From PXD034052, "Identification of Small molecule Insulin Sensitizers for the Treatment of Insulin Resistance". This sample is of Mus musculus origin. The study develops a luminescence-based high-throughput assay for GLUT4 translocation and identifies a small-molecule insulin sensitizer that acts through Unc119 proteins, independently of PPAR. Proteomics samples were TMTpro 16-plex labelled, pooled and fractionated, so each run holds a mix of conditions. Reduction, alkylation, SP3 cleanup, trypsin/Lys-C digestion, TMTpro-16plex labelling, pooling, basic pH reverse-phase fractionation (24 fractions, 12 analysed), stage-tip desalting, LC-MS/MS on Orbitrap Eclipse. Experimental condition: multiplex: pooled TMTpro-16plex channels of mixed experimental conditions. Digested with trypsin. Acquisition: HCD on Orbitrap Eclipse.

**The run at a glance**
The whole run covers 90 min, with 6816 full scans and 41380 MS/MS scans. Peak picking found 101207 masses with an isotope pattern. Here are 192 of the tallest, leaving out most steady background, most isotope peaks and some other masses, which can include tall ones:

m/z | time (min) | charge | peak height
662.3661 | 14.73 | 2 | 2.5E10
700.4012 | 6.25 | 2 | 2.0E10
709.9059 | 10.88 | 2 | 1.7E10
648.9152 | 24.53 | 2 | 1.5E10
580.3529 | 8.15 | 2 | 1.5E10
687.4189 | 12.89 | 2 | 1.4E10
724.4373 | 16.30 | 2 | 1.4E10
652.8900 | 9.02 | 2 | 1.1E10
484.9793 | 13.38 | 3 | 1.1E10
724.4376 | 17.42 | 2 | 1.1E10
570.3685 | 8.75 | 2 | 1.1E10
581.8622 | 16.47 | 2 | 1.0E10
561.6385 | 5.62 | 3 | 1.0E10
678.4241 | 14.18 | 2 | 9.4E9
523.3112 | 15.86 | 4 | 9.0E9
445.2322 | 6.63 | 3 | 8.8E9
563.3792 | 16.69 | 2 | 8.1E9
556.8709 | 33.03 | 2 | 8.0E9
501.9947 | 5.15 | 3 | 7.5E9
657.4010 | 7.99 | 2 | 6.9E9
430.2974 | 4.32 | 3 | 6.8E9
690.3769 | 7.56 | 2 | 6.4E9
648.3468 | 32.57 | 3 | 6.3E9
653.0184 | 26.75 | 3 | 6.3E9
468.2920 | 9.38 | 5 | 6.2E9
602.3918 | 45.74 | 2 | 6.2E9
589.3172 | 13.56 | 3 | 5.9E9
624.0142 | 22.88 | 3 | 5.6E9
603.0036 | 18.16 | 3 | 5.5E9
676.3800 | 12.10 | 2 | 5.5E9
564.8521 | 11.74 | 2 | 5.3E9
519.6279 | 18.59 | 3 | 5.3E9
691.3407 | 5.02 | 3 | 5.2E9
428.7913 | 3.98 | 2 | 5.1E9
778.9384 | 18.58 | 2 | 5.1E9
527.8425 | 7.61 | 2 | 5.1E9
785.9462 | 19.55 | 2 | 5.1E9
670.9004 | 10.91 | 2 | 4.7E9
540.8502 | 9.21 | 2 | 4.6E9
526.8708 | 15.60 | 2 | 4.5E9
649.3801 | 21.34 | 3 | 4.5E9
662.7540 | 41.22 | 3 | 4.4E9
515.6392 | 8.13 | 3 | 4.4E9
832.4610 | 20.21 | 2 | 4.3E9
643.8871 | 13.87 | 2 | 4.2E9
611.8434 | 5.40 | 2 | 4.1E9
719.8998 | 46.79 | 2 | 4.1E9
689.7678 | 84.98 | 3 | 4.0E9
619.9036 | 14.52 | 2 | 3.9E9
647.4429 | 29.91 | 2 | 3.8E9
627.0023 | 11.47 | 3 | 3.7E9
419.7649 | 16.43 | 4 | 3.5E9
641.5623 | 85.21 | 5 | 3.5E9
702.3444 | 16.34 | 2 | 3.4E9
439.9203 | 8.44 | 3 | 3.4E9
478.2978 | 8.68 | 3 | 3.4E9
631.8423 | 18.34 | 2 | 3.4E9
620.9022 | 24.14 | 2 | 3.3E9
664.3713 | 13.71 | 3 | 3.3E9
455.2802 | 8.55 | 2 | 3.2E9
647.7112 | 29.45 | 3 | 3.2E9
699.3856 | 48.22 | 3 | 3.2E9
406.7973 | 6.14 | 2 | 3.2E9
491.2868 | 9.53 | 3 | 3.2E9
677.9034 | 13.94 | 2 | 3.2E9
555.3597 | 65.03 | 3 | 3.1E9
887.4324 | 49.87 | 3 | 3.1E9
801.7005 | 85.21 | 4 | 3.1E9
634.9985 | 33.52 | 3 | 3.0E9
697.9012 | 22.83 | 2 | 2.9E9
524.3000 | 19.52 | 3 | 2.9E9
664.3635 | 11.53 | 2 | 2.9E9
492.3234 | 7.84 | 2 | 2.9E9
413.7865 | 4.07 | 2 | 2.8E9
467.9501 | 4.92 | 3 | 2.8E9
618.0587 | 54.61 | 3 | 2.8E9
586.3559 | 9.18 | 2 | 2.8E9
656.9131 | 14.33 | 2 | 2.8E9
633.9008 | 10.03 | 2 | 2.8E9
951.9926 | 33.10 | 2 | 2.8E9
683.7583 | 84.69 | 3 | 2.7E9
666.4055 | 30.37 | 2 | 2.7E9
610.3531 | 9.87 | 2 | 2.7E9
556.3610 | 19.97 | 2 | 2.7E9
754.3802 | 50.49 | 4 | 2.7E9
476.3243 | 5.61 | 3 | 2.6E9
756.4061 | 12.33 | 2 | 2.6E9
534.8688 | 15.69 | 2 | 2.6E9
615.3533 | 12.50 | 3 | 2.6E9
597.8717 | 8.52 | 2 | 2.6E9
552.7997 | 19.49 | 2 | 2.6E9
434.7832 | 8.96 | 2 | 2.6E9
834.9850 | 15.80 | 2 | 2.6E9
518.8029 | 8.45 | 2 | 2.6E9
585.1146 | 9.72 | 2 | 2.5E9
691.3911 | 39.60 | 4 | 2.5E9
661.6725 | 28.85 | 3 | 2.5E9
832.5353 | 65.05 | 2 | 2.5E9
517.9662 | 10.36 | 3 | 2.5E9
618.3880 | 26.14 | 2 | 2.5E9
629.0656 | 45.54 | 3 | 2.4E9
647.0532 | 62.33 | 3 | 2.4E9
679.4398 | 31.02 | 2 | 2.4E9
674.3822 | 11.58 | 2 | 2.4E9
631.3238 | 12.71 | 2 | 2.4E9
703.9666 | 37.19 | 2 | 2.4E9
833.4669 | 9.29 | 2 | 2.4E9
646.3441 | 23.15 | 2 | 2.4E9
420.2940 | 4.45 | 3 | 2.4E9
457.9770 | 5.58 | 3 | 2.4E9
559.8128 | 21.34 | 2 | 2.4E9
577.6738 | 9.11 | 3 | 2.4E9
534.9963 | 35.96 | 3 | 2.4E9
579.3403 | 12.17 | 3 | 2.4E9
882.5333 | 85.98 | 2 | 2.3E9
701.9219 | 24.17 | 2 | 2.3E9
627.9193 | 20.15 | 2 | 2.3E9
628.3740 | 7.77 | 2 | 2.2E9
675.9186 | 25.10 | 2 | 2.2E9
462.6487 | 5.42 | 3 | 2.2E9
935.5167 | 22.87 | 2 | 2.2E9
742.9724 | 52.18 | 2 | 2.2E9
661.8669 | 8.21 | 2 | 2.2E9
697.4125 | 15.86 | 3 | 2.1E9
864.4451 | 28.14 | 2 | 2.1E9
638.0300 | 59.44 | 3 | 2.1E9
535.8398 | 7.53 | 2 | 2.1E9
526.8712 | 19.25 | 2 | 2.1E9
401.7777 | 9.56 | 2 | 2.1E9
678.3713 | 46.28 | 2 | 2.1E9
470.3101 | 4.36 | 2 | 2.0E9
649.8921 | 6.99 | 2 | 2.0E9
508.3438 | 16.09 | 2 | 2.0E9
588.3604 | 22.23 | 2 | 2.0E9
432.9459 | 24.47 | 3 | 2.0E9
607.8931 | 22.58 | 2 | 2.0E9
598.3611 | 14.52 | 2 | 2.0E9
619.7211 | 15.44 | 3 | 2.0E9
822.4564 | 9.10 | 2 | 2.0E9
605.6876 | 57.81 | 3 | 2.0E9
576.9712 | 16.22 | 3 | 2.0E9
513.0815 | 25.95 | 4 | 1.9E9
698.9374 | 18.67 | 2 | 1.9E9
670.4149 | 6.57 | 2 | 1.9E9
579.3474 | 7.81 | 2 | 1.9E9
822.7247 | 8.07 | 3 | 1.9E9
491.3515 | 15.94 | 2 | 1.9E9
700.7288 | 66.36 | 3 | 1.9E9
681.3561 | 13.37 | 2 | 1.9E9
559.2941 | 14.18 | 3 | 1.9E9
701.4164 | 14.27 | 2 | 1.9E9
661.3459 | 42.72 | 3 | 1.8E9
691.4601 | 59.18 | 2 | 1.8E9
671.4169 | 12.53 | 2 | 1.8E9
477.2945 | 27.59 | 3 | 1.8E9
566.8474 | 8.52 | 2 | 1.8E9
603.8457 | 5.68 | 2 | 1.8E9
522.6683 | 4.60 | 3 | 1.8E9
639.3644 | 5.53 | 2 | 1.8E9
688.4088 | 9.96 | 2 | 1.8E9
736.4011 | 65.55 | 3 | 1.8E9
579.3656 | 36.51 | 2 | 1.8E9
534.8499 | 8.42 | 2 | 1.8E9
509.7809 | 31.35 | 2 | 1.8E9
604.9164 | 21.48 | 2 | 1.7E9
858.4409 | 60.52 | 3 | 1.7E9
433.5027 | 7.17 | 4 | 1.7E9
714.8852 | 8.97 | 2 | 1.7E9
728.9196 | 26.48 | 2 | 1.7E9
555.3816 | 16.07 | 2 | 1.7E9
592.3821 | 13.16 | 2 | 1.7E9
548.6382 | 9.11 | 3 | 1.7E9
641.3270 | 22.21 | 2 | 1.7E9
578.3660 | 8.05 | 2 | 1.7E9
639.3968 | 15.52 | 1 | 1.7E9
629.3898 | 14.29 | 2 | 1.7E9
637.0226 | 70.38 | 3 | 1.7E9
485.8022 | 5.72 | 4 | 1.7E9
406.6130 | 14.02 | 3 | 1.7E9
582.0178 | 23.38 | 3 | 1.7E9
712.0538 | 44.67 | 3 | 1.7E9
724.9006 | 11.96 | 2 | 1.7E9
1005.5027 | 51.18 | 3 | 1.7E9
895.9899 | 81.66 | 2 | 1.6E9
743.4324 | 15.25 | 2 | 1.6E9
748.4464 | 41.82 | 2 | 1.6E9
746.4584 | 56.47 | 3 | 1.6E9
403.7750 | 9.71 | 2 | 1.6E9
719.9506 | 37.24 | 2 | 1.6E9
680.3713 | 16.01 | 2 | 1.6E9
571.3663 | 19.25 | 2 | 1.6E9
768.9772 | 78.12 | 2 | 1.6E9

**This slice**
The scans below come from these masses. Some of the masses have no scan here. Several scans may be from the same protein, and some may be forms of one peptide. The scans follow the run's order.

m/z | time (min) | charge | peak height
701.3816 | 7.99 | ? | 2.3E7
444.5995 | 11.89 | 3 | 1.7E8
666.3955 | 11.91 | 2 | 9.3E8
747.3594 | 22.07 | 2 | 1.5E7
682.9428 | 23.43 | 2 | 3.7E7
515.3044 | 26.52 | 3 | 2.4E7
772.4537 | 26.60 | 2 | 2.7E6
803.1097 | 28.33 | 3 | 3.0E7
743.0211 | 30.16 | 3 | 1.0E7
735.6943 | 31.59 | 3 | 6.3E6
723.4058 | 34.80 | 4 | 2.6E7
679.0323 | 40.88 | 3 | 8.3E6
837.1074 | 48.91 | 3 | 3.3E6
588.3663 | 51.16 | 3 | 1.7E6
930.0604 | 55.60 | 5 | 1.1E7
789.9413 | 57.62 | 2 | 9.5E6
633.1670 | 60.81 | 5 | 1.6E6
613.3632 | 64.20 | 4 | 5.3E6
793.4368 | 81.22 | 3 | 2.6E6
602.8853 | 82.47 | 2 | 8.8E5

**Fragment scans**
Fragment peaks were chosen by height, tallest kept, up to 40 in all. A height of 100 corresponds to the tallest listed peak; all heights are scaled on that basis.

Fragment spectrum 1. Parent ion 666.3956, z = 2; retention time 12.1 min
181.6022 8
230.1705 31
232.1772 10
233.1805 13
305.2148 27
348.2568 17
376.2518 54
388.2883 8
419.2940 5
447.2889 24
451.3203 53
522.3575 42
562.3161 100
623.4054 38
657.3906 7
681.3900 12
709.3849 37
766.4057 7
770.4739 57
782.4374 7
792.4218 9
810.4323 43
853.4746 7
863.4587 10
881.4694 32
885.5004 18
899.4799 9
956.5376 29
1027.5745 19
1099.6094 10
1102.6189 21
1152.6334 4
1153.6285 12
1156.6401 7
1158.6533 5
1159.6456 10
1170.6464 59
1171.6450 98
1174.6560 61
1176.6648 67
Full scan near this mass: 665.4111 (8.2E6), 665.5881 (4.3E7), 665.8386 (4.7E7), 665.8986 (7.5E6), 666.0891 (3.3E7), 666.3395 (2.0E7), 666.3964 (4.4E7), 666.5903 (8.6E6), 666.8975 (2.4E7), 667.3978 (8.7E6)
Leading candidate: [TMTpro]-AADFTAK[TMTpro]
Probability: 0.99
From: Serine-threonine kinase receptor-associated protein (Strap, Q9Z1Z2)
Peak identities: tag ion (305.2148) | a1 (348.2568) | b1 (376.2518) | a2 (419.2940) | b2 (447.2889) | y1 (451.3203) | y2 (522.3575) | b3 (562.3161) | y3 (623.4054) | parent-H2O^2 (657.3906) | a4 (681.3900) | b4 (709.3849) | y4 (770.4739) | a5 (782.4374) | b5-H2O (792.4218) | b5 (810.4323) | a6 (853.4746) | b6-H2O (863.4587) | b6 (881.4694) | y5 (885.5004) | y6 (956.5376)

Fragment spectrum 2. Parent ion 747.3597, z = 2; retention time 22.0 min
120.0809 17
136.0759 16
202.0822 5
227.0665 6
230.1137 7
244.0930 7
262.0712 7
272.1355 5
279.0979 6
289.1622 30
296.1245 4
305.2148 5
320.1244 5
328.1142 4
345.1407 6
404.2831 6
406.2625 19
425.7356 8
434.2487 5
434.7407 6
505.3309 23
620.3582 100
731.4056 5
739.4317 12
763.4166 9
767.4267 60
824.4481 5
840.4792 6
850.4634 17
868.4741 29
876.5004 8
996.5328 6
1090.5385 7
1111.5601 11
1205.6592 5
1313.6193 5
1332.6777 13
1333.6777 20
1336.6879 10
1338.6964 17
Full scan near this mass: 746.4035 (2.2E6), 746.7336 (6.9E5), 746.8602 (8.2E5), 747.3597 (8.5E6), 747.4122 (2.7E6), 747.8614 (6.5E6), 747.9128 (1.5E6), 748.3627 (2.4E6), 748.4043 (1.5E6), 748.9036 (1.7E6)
Leading candidate: [TMTpro]-TVDFTQDSNY
Probability: 0.99
From: Serine-threonine kinase receptor-associated protein (Strap, Q9Z1Z2)
Peak identities: imm(F) (120.0809) | imm(Y) (136.0759) | int. SN (202.0822) | int. TQ (230.1137) | int. QD (244.0930) | y2-NH3 (279.0979) | y2 (296.1245) | tag ion (305.2148) | int. TQD (345.1407) | b1 (406.2625) | b2 (505.3309) | b3 (620.3582) | a4 (739.4317) | b4 (767.4267) | a5 (840.4792) | b5-H2O (850.4634) | b5 (868.4741) | b6 (996.5328) | b7 (1111.5601)

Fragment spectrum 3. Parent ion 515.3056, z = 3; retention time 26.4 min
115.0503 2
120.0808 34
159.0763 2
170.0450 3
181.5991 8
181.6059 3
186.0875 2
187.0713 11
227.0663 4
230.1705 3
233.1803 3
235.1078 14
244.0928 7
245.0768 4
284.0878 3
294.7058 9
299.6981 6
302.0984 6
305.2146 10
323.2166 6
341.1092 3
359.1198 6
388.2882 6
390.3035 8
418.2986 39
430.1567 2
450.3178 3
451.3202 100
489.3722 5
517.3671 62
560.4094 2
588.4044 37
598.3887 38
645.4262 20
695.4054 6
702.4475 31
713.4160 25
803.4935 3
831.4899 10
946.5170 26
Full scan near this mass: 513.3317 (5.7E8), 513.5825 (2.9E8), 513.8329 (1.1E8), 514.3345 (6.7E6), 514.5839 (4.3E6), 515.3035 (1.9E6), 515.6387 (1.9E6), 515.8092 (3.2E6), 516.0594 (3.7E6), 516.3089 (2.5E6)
Leading candidate: [TMTpro]-LVAGGEDFK[TMTpro]
Probability: 0.99
From: Serine-threonine kinase receptor-associated protein (Strap, Q9Z1Z2)
Peak identities: int. GG (115.0503) | imm(F) (120.0808) | int. GE-CO (159.0763) | int. AGG (186.0875) | int. GE (187.0713) | int. ED-H2O (227.0663) | int. GGE (244.0928) | int. ED (245.0768) | int. GED-H2O (284.0878) | y2^2 (299.6981) | int. GED (302.0984) | tag ion (305.2146) | int. GGED (359.1198) | a1 (390.3035) | b1 (418.2986) | y1 (451.3202) | a2 (489.3722) | b2 (517.3671) | a3 (560.4094) | b3 (588.4044) | y2 (598.3887) | b4 (645.4262) | y3-H2O (695.4054) | b5 (702.4475) | y3 (713.4160) | a6 (803.4935) | b6 (831.4899) | b7 (946.5170)

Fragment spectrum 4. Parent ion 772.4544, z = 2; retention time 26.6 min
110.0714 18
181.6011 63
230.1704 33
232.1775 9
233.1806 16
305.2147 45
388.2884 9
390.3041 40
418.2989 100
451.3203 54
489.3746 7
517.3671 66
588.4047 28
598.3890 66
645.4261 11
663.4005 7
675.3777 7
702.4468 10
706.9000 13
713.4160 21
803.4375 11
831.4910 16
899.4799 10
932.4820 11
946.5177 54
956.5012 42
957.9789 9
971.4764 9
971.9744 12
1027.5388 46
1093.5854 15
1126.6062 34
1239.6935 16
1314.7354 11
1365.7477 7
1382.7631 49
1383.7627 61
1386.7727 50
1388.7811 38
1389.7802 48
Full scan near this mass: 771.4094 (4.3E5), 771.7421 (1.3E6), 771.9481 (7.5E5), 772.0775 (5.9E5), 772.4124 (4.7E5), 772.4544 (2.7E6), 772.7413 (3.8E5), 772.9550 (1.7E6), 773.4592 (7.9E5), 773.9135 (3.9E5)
The same neutral mass as scan 3, at another charge and at about the same time. The peaks in common include scan 3's b3, b4, b5, b6, b7, y1, y2 and y3.
Leading candidate: [TMTpro]-LVAGGEDFK[TMTpro]
Probability: 0.99
From: Serine-threonine kinase receptor-associated protein (Strap, Q9Z1Z2)
Peak identities: tag ion (305.2147) | a1 (390.3041) | b1 (418.2989) | y1 (451.3203) | a2 (489.3746) | b2 (517.3671) | b3 (588.4047) | y2 (598.3890) | b4 (645.4261) | b5 (702.4468) | y3 (713.4160) | b6 (831.4910) | y5 (899.4799) | b7 (946.5177) | y6 (956.5012) | y7 (1027.5388) | b8 (1093.5854) | y8 (1126.6062)

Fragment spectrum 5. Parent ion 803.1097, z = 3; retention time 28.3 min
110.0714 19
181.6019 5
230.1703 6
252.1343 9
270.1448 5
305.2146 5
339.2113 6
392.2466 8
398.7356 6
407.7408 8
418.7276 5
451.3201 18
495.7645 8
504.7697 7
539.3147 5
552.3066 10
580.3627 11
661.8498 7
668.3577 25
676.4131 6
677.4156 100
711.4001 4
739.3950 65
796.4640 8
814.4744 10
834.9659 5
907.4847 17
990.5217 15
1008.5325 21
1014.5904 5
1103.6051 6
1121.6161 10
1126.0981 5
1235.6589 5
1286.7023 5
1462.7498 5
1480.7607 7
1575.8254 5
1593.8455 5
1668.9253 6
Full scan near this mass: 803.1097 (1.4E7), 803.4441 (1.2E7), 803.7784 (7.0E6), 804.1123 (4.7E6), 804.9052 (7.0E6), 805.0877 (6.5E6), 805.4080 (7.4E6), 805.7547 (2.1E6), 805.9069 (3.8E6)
Leading candidate: [TMTpro]-SFEAPATINSASLHPEK[TMTpro]
Probability: 0.99
From: Serine-threonine kinase receptor-associated protein (Strap, Q9Z1Z2)
Peak identities: imm(H) (110.0714) | int. PAT-H2O (252.1343) | int. PAT (270.1448) | tag ion (305.2146) | y3^2 (339.2113) | b1 (392.2466) | y4-H2O^2 (398.7356) | y4^2 (407.7408) | y1 (451.3201) | b2 (539.3147) | y2 (580.3627) | b3 (668.3577) | y3 (677.4156) | a4 (711.4001) | b4 (739.3950) | y4-H2O (796.4640) | y4 (814.4744) | y13^2 (834.9659) | b6 (907.4847) | b7-H2O (990.5217) | b7 (1008.5325) | y6 (1014.5904) | b8-H2O (1103.6051) | b8 (1121.6161) | b9 (1235.6589) | y9 (1286.7023) | b12-H2O (1462.7498) | b12 (1480.7607) | b13-H2O (1575.8254) | b13 (1593.8455) | y13 (1668.9253)

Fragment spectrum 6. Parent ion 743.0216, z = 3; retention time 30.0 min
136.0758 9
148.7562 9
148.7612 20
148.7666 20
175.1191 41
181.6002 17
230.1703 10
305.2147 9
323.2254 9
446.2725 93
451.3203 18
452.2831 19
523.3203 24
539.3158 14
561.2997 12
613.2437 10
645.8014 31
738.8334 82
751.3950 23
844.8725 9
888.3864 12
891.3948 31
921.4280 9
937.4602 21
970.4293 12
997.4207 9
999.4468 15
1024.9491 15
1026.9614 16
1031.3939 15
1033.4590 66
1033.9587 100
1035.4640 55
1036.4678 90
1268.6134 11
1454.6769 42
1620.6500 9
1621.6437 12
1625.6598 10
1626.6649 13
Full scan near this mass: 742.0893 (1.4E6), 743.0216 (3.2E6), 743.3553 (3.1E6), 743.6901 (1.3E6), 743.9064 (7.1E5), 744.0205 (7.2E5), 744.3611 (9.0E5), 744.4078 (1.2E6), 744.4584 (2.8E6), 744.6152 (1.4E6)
Leading candidate: [TMTpro]-FSPDGELYASGSEDGTLR, carrying a sodium ion in place of a proton (+21.982 Da) at an undetermined site
Probability: 0.40
From: Serine-threonine kinase receptor-associated protein (Strap, Q9Z1Z2), if the peptide is right
Peak identities: imm(Y) (136.0758) | y1 (175.1191) | tag ion (305.2147) | y4 (446.2725) | b1 (452.2831) | b2 (539.3158) | y5 (561.2997) | y14^2 (738.8334) | b4 (751.3950) | y16^2 (844.8725) | y17^2 (888.3864) | y9 (921.4280) | y12 (1268.6134)

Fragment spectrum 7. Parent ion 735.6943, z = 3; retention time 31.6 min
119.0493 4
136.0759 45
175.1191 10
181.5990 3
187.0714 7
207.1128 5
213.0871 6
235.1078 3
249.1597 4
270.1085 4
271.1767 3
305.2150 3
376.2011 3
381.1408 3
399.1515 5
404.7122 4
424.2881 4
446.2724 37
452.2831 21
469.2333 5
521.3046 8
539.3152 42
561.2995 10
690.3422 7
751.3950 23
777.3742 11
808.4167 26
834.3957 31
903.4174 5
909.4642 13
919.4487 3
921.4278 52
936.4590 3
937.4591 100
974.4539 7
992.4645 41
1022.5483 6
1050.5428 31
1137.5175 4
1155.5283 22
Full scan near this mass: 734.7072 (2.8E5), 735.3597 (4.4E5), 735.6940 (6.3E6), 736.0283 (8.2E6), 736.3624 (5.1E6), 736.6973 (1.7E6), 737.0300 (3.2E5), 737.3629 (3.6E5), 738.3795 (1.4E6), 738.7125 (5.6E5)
Leading candidate: [TMTpro]-FSPDGELYASGSEDGTLR
Probability: 0.99
From: Serine-threonine kinase receptor-associated protein (Strap, Q9Z1Z2)
Peak identities: imm(Y) (136.0759) | y1 (175.1191) | int. GE (187.0714) | int. YA-CO (207.1128) | int. PD (213.0871) | int. YA (235.1078) | int. PDG (270.1085) | y2-NH3 (271.1767) | tag ion (305.2150) | int. PDGE (399.1515) | a1 (424.2881) | y4 (446.2724) | b1 (452.2831) | b2-H2O (521.3046) | b2 (539.3152) | y5 (561.2995) | y6 (690.3422) | b4 (751.3950) | y7 (777.3742) | b5 (808.4167) | y8 (834.3957) | y9-H2O (903.4174) | a6 (909.4642) | b6-H2O (919.4487) | y9 (921.4278) | b6 (937.4591) | y10-H2O (974.4539) | y10 (992.4645) | a7 (1022.5483) | b7 (1050.5428) | y11-H2O (1137.5175) | y11 (1155.5283)

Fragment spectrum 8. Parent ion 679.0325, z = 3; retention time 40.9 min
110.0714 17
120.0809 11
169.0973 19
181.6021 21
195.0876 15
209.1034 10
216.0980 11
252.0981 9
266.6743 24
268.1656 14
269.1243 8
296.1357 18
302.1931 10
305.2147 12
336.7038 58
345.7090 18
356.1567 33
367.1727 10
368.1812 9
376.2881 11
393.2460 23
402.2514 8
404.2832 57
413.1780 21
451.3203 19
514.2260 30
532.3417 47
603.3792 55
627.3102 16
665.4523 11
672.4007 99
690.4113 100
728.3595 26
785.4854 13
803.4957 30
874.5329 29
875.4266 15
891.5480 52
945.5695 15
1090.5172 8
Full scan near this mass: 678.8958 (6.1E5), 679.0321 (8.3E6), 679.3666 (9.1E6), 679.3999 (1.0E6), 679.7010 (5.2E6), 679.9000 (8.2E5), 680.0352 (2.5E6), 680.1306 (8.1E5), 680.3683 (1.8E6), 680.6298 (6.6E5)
Leading candidate: [TMTpro]-VQASLAANTFTITGHAE
Probability: 0.99
From: Transcription factor BTF3 (Btf3, Q64152)
Peak identities: imm(H) (110.0714) | imm(F) (120.0809) | int. GH (195.0876) | int. HA (209.1034) | int. NT (216.0980) | int. TGH (296.1357) | tag ion (305.2147) | y3 (356.1567) | int. TGHA (367.1727) | a1 (376.2881) | b1 (404.2832) | y4 (413.1780) | y5 (514.2260) | b2 (532.3417) | b3 (603.3792) | y6 (627.3102) | b4-H2O (672.4007) | b4 (690.4113) | y7 (728.3595) | b5-H2O (785.4854) | b5 (803.4957) | b6 (874.5329) | y8 (875.4266) | b7 (945.5695) | y10 (1090.5172)

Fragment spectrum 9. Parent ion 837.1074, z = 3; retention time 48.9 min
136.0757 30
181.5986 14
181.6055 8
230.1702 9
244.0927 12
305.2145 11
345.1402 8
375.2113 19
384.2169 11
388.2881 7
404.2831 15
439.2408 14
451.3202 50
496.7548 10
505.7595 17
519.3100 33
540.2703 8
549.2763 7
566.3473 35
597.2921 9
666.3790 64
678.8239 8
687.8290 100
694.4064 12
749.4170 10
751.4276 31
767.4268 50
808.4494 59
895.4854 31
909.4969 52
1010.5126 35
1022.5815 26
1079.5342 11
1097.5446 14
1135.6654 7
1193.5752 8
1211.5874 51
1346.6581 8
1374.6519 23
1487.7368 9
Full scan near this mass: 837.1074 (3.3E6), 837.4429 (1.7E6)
Leading candidate: [TMTpro]-VDFTQDSNYLLTGGQDK[TMTpro]
Probability: 0.99
From: Serine-threonine kinase receptor-associated protein (Strap, Q9Z1Z2)
Peak identities: imm(Y) (136.0757) | int. QD (244.0927) | tag ion (305.2145) | int. TQD (345.1402) | b1 (404.2831) | y1 (451.3202) | b2 (519.3100) | y2 (566.3473) | b3 (666.3790) | y3 (694.4064) | b4-H2O (749.4170) | y4 (751.4276) | b4 (767.4268) | y5 (808.4494) | b5 (895.4854) | y6 (909.4969) | b6 (1010.5126) | y7 (1022.5815) | b7-H2O (1079.5342) | b7 (1097.5446) | y8 (1135.6654) | b8-H2O (1193.5752) | b8 (1211.5874) | a9 (1346.6581) | b9 (1374.6519) | b10 (1487.7368)

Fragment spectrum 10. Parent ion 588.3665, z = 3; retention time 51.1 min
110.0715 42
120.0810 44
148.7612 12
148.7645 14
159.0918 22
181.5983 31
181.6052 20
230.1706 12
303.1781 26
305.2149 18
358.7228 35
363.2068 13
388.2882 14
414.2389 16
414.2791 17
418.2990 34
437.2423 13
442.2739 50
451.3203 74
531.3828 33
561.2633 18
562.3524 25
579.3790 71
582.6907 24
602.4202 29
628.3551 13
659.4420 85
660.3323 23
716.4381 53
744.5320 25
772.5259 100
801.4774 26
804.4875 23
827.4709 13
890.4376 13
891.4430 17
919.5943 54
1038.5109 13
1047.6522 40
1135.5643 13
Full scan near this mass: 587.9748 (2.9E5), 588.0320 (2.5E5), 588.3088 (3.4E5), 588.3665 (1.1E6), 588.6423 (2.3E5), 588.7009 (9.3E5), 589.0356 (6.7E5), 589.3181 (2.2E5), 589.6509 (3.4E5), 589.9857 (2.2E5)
Leading candidate: [TMTpro]-LLAGLFQHQK[TMTpro]
Probability: 0.99
From: Lysophosphatidic acid phosphatase type 6 (Acp6, Q8BP40)
Peak identities: imm(H) (110.0715) | imm(F) (120.0810) | tag ion (305.2149) | y3^2 (358.7228) | y4-NH3^2 (414.2389) | b1 (418.2990) | y1 (451.3203) | b2 (531.3828) | y2-NH3 (562.3524) | y2 (579.3790) | parent-NH3^3 (582.6907) | b3 (602.4202) | b4 (659.4420) | y3 (716.4381) | a5 (744.5320) | b5 (772.5259) | y4-NH3 (827.4709) | b6 (919.5943) | b7 (1047.6522)

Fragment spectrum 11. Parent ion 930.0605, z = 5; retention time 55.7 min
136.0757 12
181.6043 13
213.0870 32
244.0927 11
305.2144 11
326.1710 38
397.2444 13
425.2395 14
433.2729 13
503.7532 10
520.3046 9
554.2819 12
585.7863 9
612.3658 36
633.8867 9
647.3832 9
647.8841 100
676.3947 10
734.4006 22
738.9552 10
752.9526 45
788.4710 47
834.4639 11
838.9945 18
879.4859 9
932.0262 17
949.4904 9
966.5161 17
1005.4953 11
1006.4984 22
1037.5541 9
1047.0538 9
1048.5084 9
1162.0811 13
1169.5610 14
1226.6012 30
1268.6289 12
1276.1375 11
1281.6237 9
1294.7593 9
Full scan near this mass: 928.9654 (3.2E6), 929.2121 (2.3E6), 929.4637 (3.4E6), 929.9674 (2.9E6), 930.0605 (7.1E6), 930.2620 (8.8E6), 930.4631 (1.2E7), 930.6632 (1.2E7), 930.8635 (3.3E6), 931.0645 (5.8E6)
Leading candidate: [TMTpro]-QSVDGK[TMTpro]APLATGEDDDDEVPDLVENFDEASK[TMTpro]NEAN
Probability: 0.99
From: Transcription factor BTF3 (Btf3, Q64152)
Peak identities: int. PD (213.0870) | int. EN (244.0927) | tag ion (305.2144) | int. EVP (326.1710) | int. VPDL (425.2395) | b1 (433.2729) | b2 (520.3046) | int. PDLVE (554.2819) | b6^2 (612.3658) | b7^2 (647.8841) | int. K[TMTpro]NE (676.3947) | b4 (734.4006) | b9^2 (752.9526) | b10^2 (788.4710) | b11^2 (838.9945) | y5 (879.4859) | b13^2 (932.0262) | y6-NH3 (949.4904) | y6 (966.5161) | y7 (1037.5541) | b15^2 (1047.0538) | y16^2 (1048.5084) | b17^2 (1162.0811) | b18^2 (1226.6012) | b19^2 (1276.1375) | y9 (1281.6237) | b7 (1294.7593)

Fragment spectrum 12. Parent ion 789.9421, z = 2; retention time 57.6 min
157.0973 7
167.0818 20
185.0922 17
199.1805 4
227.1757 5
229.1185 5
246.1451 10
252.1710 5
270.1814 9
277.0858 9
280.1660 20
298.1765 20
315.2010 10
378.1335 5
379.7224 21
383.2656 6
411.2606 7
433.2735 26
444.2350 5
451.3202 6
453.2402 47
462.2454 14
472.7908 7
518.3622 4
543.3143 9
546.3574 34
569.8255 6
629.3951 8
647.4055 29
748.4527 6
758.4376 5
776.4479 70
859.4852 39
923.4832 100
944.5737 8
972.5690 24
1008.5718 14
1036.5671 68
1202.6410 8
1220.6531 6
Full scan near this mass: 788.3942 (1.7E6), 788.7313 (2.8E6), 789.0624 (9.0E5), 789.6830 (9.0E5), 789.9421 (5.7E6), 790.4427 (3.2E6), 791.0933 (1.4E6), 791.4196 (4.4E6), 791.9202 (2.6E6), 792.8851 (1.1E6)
Leading candidate: [TMTpro]-QLTEM[Oxidation]LPSILN
Probability: 0.99
From: Transcription factor BTF3 (Btf3, Q64152)
Peak identities: int. PS-CO (157.0973) | int. PS-H2O (167.0818) | int. PS (185.0922) | int. IL-CO (199.1805) | int. IL (227.1757) | y2-NH3 (229.1185) | y2 (246.1451) | int. EM[Oxidation] (277.0858) | int. LPS-H2O (280.1660) | int. LPS (298.1765) | int. TEM[Oxidation] (378.1335) | int. LPSI (411.2606) | b1 (433.2735) | a2 (518.3622) | y5 (543.3143) | b2 (546.3574) | b3-H2O (629.3951) | b3 (647.4055) | a4 (748.4527) | b4-H2O (758.4376) | b4 (776.4479) | b5-CH4SO (859.4852) | b5 (923.4832) | b6-CH4SO (972.5690) | a6 (1008.5718) | b6 (1036.5671) | b8-H2O (1202.6410) | b8 (1220.6531)

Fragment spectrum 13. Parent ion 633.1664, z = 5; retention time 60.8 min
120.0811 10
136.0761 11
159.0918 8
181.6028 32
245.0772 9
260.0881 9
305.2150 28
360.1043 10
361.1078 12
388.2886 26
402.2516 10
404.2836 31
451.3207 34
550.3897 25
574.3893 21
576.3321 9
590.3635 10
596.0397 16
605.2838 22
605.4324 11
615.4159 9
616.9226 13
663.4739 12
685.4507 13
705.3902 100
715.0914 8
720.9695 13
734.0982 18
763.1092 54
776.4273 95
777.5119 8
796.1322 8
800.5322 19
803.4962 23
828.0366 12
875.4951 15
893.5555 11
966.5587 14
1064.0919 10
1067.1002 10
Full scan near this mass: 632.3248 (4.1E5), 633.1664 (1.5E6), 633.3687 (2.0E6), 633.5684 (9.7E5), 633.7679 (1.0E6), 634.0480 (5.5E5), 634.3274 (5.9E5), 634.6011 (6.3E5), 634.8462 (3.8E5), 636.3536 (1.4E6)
Leading candidate: [TMTpro]-VWDAVSGDELMTLAHK[TMTpro]HIVK[TMTpro]
Probability: 0.99
From: Serine-threonine kinase receptor-associated protein (Strap, Q9Z1Z2)
Peak identities: imm(W) (159.0918) | int. DE (245.0772) | int. SGD (260.0881) | tag ion (305.2150) | b1 (404.2836) | y1 (451.3207) | y2 (550.3897) | b2 (590.3635) | y10^3 (596.0397) | y5^2 (616.9226) | y3 (663.4739) | y6^2 (685.4507) | b3 (705.3902) | y13^3 (715.0914) | y7^2 (720.9695) | y14^3 (734.0982) | y15^3 (763.1092) | b4 (776.4273) | y8^2 (777.5119) | y16^3 (796.1322) | y4 (800.5322) | y9^2 (828.0366) | b5 (875.4951) | y10^2 (893.5555)

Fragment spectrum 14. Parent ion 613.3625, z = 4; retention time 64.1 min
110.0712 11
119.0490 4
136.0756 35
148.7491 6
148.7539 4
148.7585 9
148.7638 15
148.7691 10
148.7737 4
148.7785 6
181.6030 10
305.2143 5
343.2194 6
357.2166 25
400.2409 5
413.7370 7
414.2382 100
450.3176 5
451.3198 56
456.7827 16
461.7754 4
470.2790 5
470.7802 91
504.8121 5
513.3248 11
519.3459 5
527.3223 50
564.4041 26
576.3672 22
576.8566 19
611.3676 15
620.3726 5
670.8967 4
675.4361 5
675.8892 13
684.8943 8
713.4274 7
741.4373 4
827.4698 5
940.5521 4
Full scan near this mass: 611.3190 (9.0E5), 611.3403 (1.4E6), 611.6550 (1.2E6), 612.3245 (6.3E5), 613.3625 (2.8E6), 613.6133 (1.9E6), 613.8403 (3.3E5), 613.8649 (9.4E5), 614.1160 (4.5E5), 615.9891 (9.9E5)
Leading candidate: [TMTpro]-TLGHNLLVSELYNQLK[TMTpro]
Probability: 0.99
From: Cullin-4A (Cul4a, Q3TCH7)
Peak identities: imm(H) (110.0712) | imm(Y) (136.0756) | tag ion (305.2143) | b4^2 (357.2166) | b5^2 (414.2382) | y1 (451.3198) | b6-H2O^2 (461.7754) | b6^2 (470.7802) | b2 (519.3459) | b7^2 (527.3223) | y2 (564.4041) | b3 (576.3672) | b8^2 (576.8566) | b9-H2O^2 (611.3676) | b9^2 (620.3726) | y3-NH3 (675.4361) | b10-H2O^2 (675.8892) | b10^2 (684.8943) | b4 (713.4274) | b11^2 (741.4373) | b5 (827.4698) | b6 (940.5521)

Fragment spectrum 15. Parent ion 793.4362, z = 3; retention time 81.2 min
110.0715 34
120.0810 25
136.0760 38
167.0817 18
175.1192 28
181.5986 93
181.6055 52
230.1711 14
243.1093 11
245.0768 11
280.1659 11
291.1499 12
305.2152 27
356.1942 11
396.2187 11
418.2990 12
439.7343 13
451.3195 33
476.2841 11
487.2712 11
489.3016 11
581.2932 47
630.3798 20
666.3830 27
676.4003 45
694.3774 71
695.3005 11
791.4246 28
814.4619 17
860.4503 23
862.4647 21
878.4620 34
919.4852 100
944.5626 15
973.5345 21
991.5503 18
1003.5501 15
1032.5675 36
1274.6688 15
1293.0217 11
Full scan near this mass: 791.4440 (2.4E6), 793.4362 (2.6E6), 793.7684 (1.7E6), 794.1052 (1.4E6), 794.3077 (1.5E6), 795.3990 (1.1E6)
Leading candidate: [TMTpro]-EM[Oxidation]LPSILNQLGADSLTSLR
Probability: 0.99
From: Transcription factor BTF3 (Btf3, Q64152)
Peak identities: y1 (175.1192) | int. NQ (243.1093) | tag ion (305.2152) | int. LNQ (356.1942) | y7^2 (396.2187) | y4 (476.2841) | b2 (581.2932) | b3-CH4SO (630.3798) | a3 (666.3830) | y6 (676.4003) | b3 (694.3774) | b4 (791.4246) | b5-CH4SO (814.4619) | b5-H2O (860.4503) | y8 (862.4647) | b5 (878.4620) | y9 (919.4852) | b6-H2O (973.5345) | b6 (991.5503) | y10 (1032.5675) | y12 (1274.6688)

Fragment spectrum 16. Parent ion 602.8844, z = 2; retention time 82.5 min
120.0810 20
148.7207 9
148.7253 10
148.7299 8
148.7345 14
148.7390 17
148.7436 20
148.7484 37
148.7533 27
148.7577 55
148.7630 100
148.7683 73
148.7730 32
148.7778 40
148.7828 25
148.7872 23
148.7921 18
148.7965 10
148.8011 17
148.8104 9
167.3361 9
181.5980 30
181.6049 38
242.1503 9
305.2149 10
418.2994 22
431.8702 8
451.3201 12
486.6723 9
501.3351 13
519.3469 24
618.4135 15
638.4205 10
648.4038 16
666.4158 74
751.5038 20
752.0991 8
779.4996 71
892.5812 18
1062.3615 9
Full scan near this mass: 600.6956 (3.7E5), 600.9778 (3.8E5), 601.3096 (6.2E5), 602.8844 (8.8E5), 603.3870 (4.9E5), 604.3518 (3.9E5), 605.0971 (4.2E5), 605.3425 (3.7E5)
Leading candidate: no confident match

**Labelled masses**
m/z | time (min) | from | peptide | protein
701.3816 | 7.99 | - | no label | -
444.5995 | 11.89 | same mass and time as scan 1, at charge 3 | [TMTpro]-AADFTAK[TMTpro] | Strap
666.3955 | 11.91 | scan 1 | [TMTpro]-AADFTAK[TMTpro] | Strap
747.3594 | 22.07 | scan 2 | [TMTpro]-TVDFTQDSNY | Strap
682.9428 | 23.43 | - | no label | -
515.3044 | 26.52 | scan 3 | [TMTpro]-LVAGGEDFK[TMTpro] | Strap
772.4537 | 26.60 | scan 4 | [TMTpro]-LVAGGEDFK[TMTpro] | Strap
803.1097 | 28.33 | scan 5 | [TMTpro]-SFEAPATINSASLHPEK[TMTpro] | Strap
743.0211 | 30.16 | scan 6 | [TMTpro]-FSPDGELYASGSEDGTLR and a sodium ion in place of a proton (+21.982 Da), position not fixed by the fragments (only a guess) | Strap, if the peptide is right
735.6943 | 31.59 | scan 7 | [TMTpro]-FSPDGELYASGSEDGTLR | Strap
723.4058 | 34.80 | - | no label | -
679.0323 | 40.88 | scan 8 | [TMTpro]-VQASLAANTFTITGHAE | Btf3
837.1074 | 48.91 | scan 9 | [TMTpro]-VDFTQDSNYLLTGGQDK[TMTpro] | Strap
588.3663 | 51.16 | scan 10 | [TMTpro]-LLAGLFQHQK[TMTpro] | Acp6
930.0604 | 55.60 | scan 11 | [TMTpro]-QSVDGK[TMTpro]APLATGEDDDDEVPDLVENFDEASK[TMTpro]NEAN | Btf3
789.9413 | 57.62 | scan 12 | [TMTpro]-QLTEM[Oxidation]LPSILN | Btf3
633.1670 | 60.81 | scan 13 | [TMTpro]-VWDAVSGDELMTLAHK[TMTpro]HIVK[TMTpro] | Strap
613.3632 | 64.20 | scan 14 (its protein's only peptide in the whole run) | [TMTpro]-TLGHNLLVSELYNQLK[TMTpro] | Cul4a (rests on one peptide)
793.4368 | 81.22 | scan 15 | [TMTpro]-EM[Oxidation]LPSILNQLGADSLTSLR | Btf3
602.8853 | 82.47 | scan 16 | no label | -

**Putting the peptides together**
- Scans 1, 2, 3, 4, 5, 7, 9 and 13: 7 peptides of Serine-threonine kinase receptor-associated protein (Strap, Q9Z1Z2). These scans cover residues 78-122, 219-235, 238-246 and 273-290 of its 350 residues. Scan 6 may belong here too.
- Scans 8, 11, 12 and 15: 4 peptides of Transcription factor BTF3 (Btf3, Q64152). These scans cover residues 121-137, 140-161 and 170-204 of its 204 residues.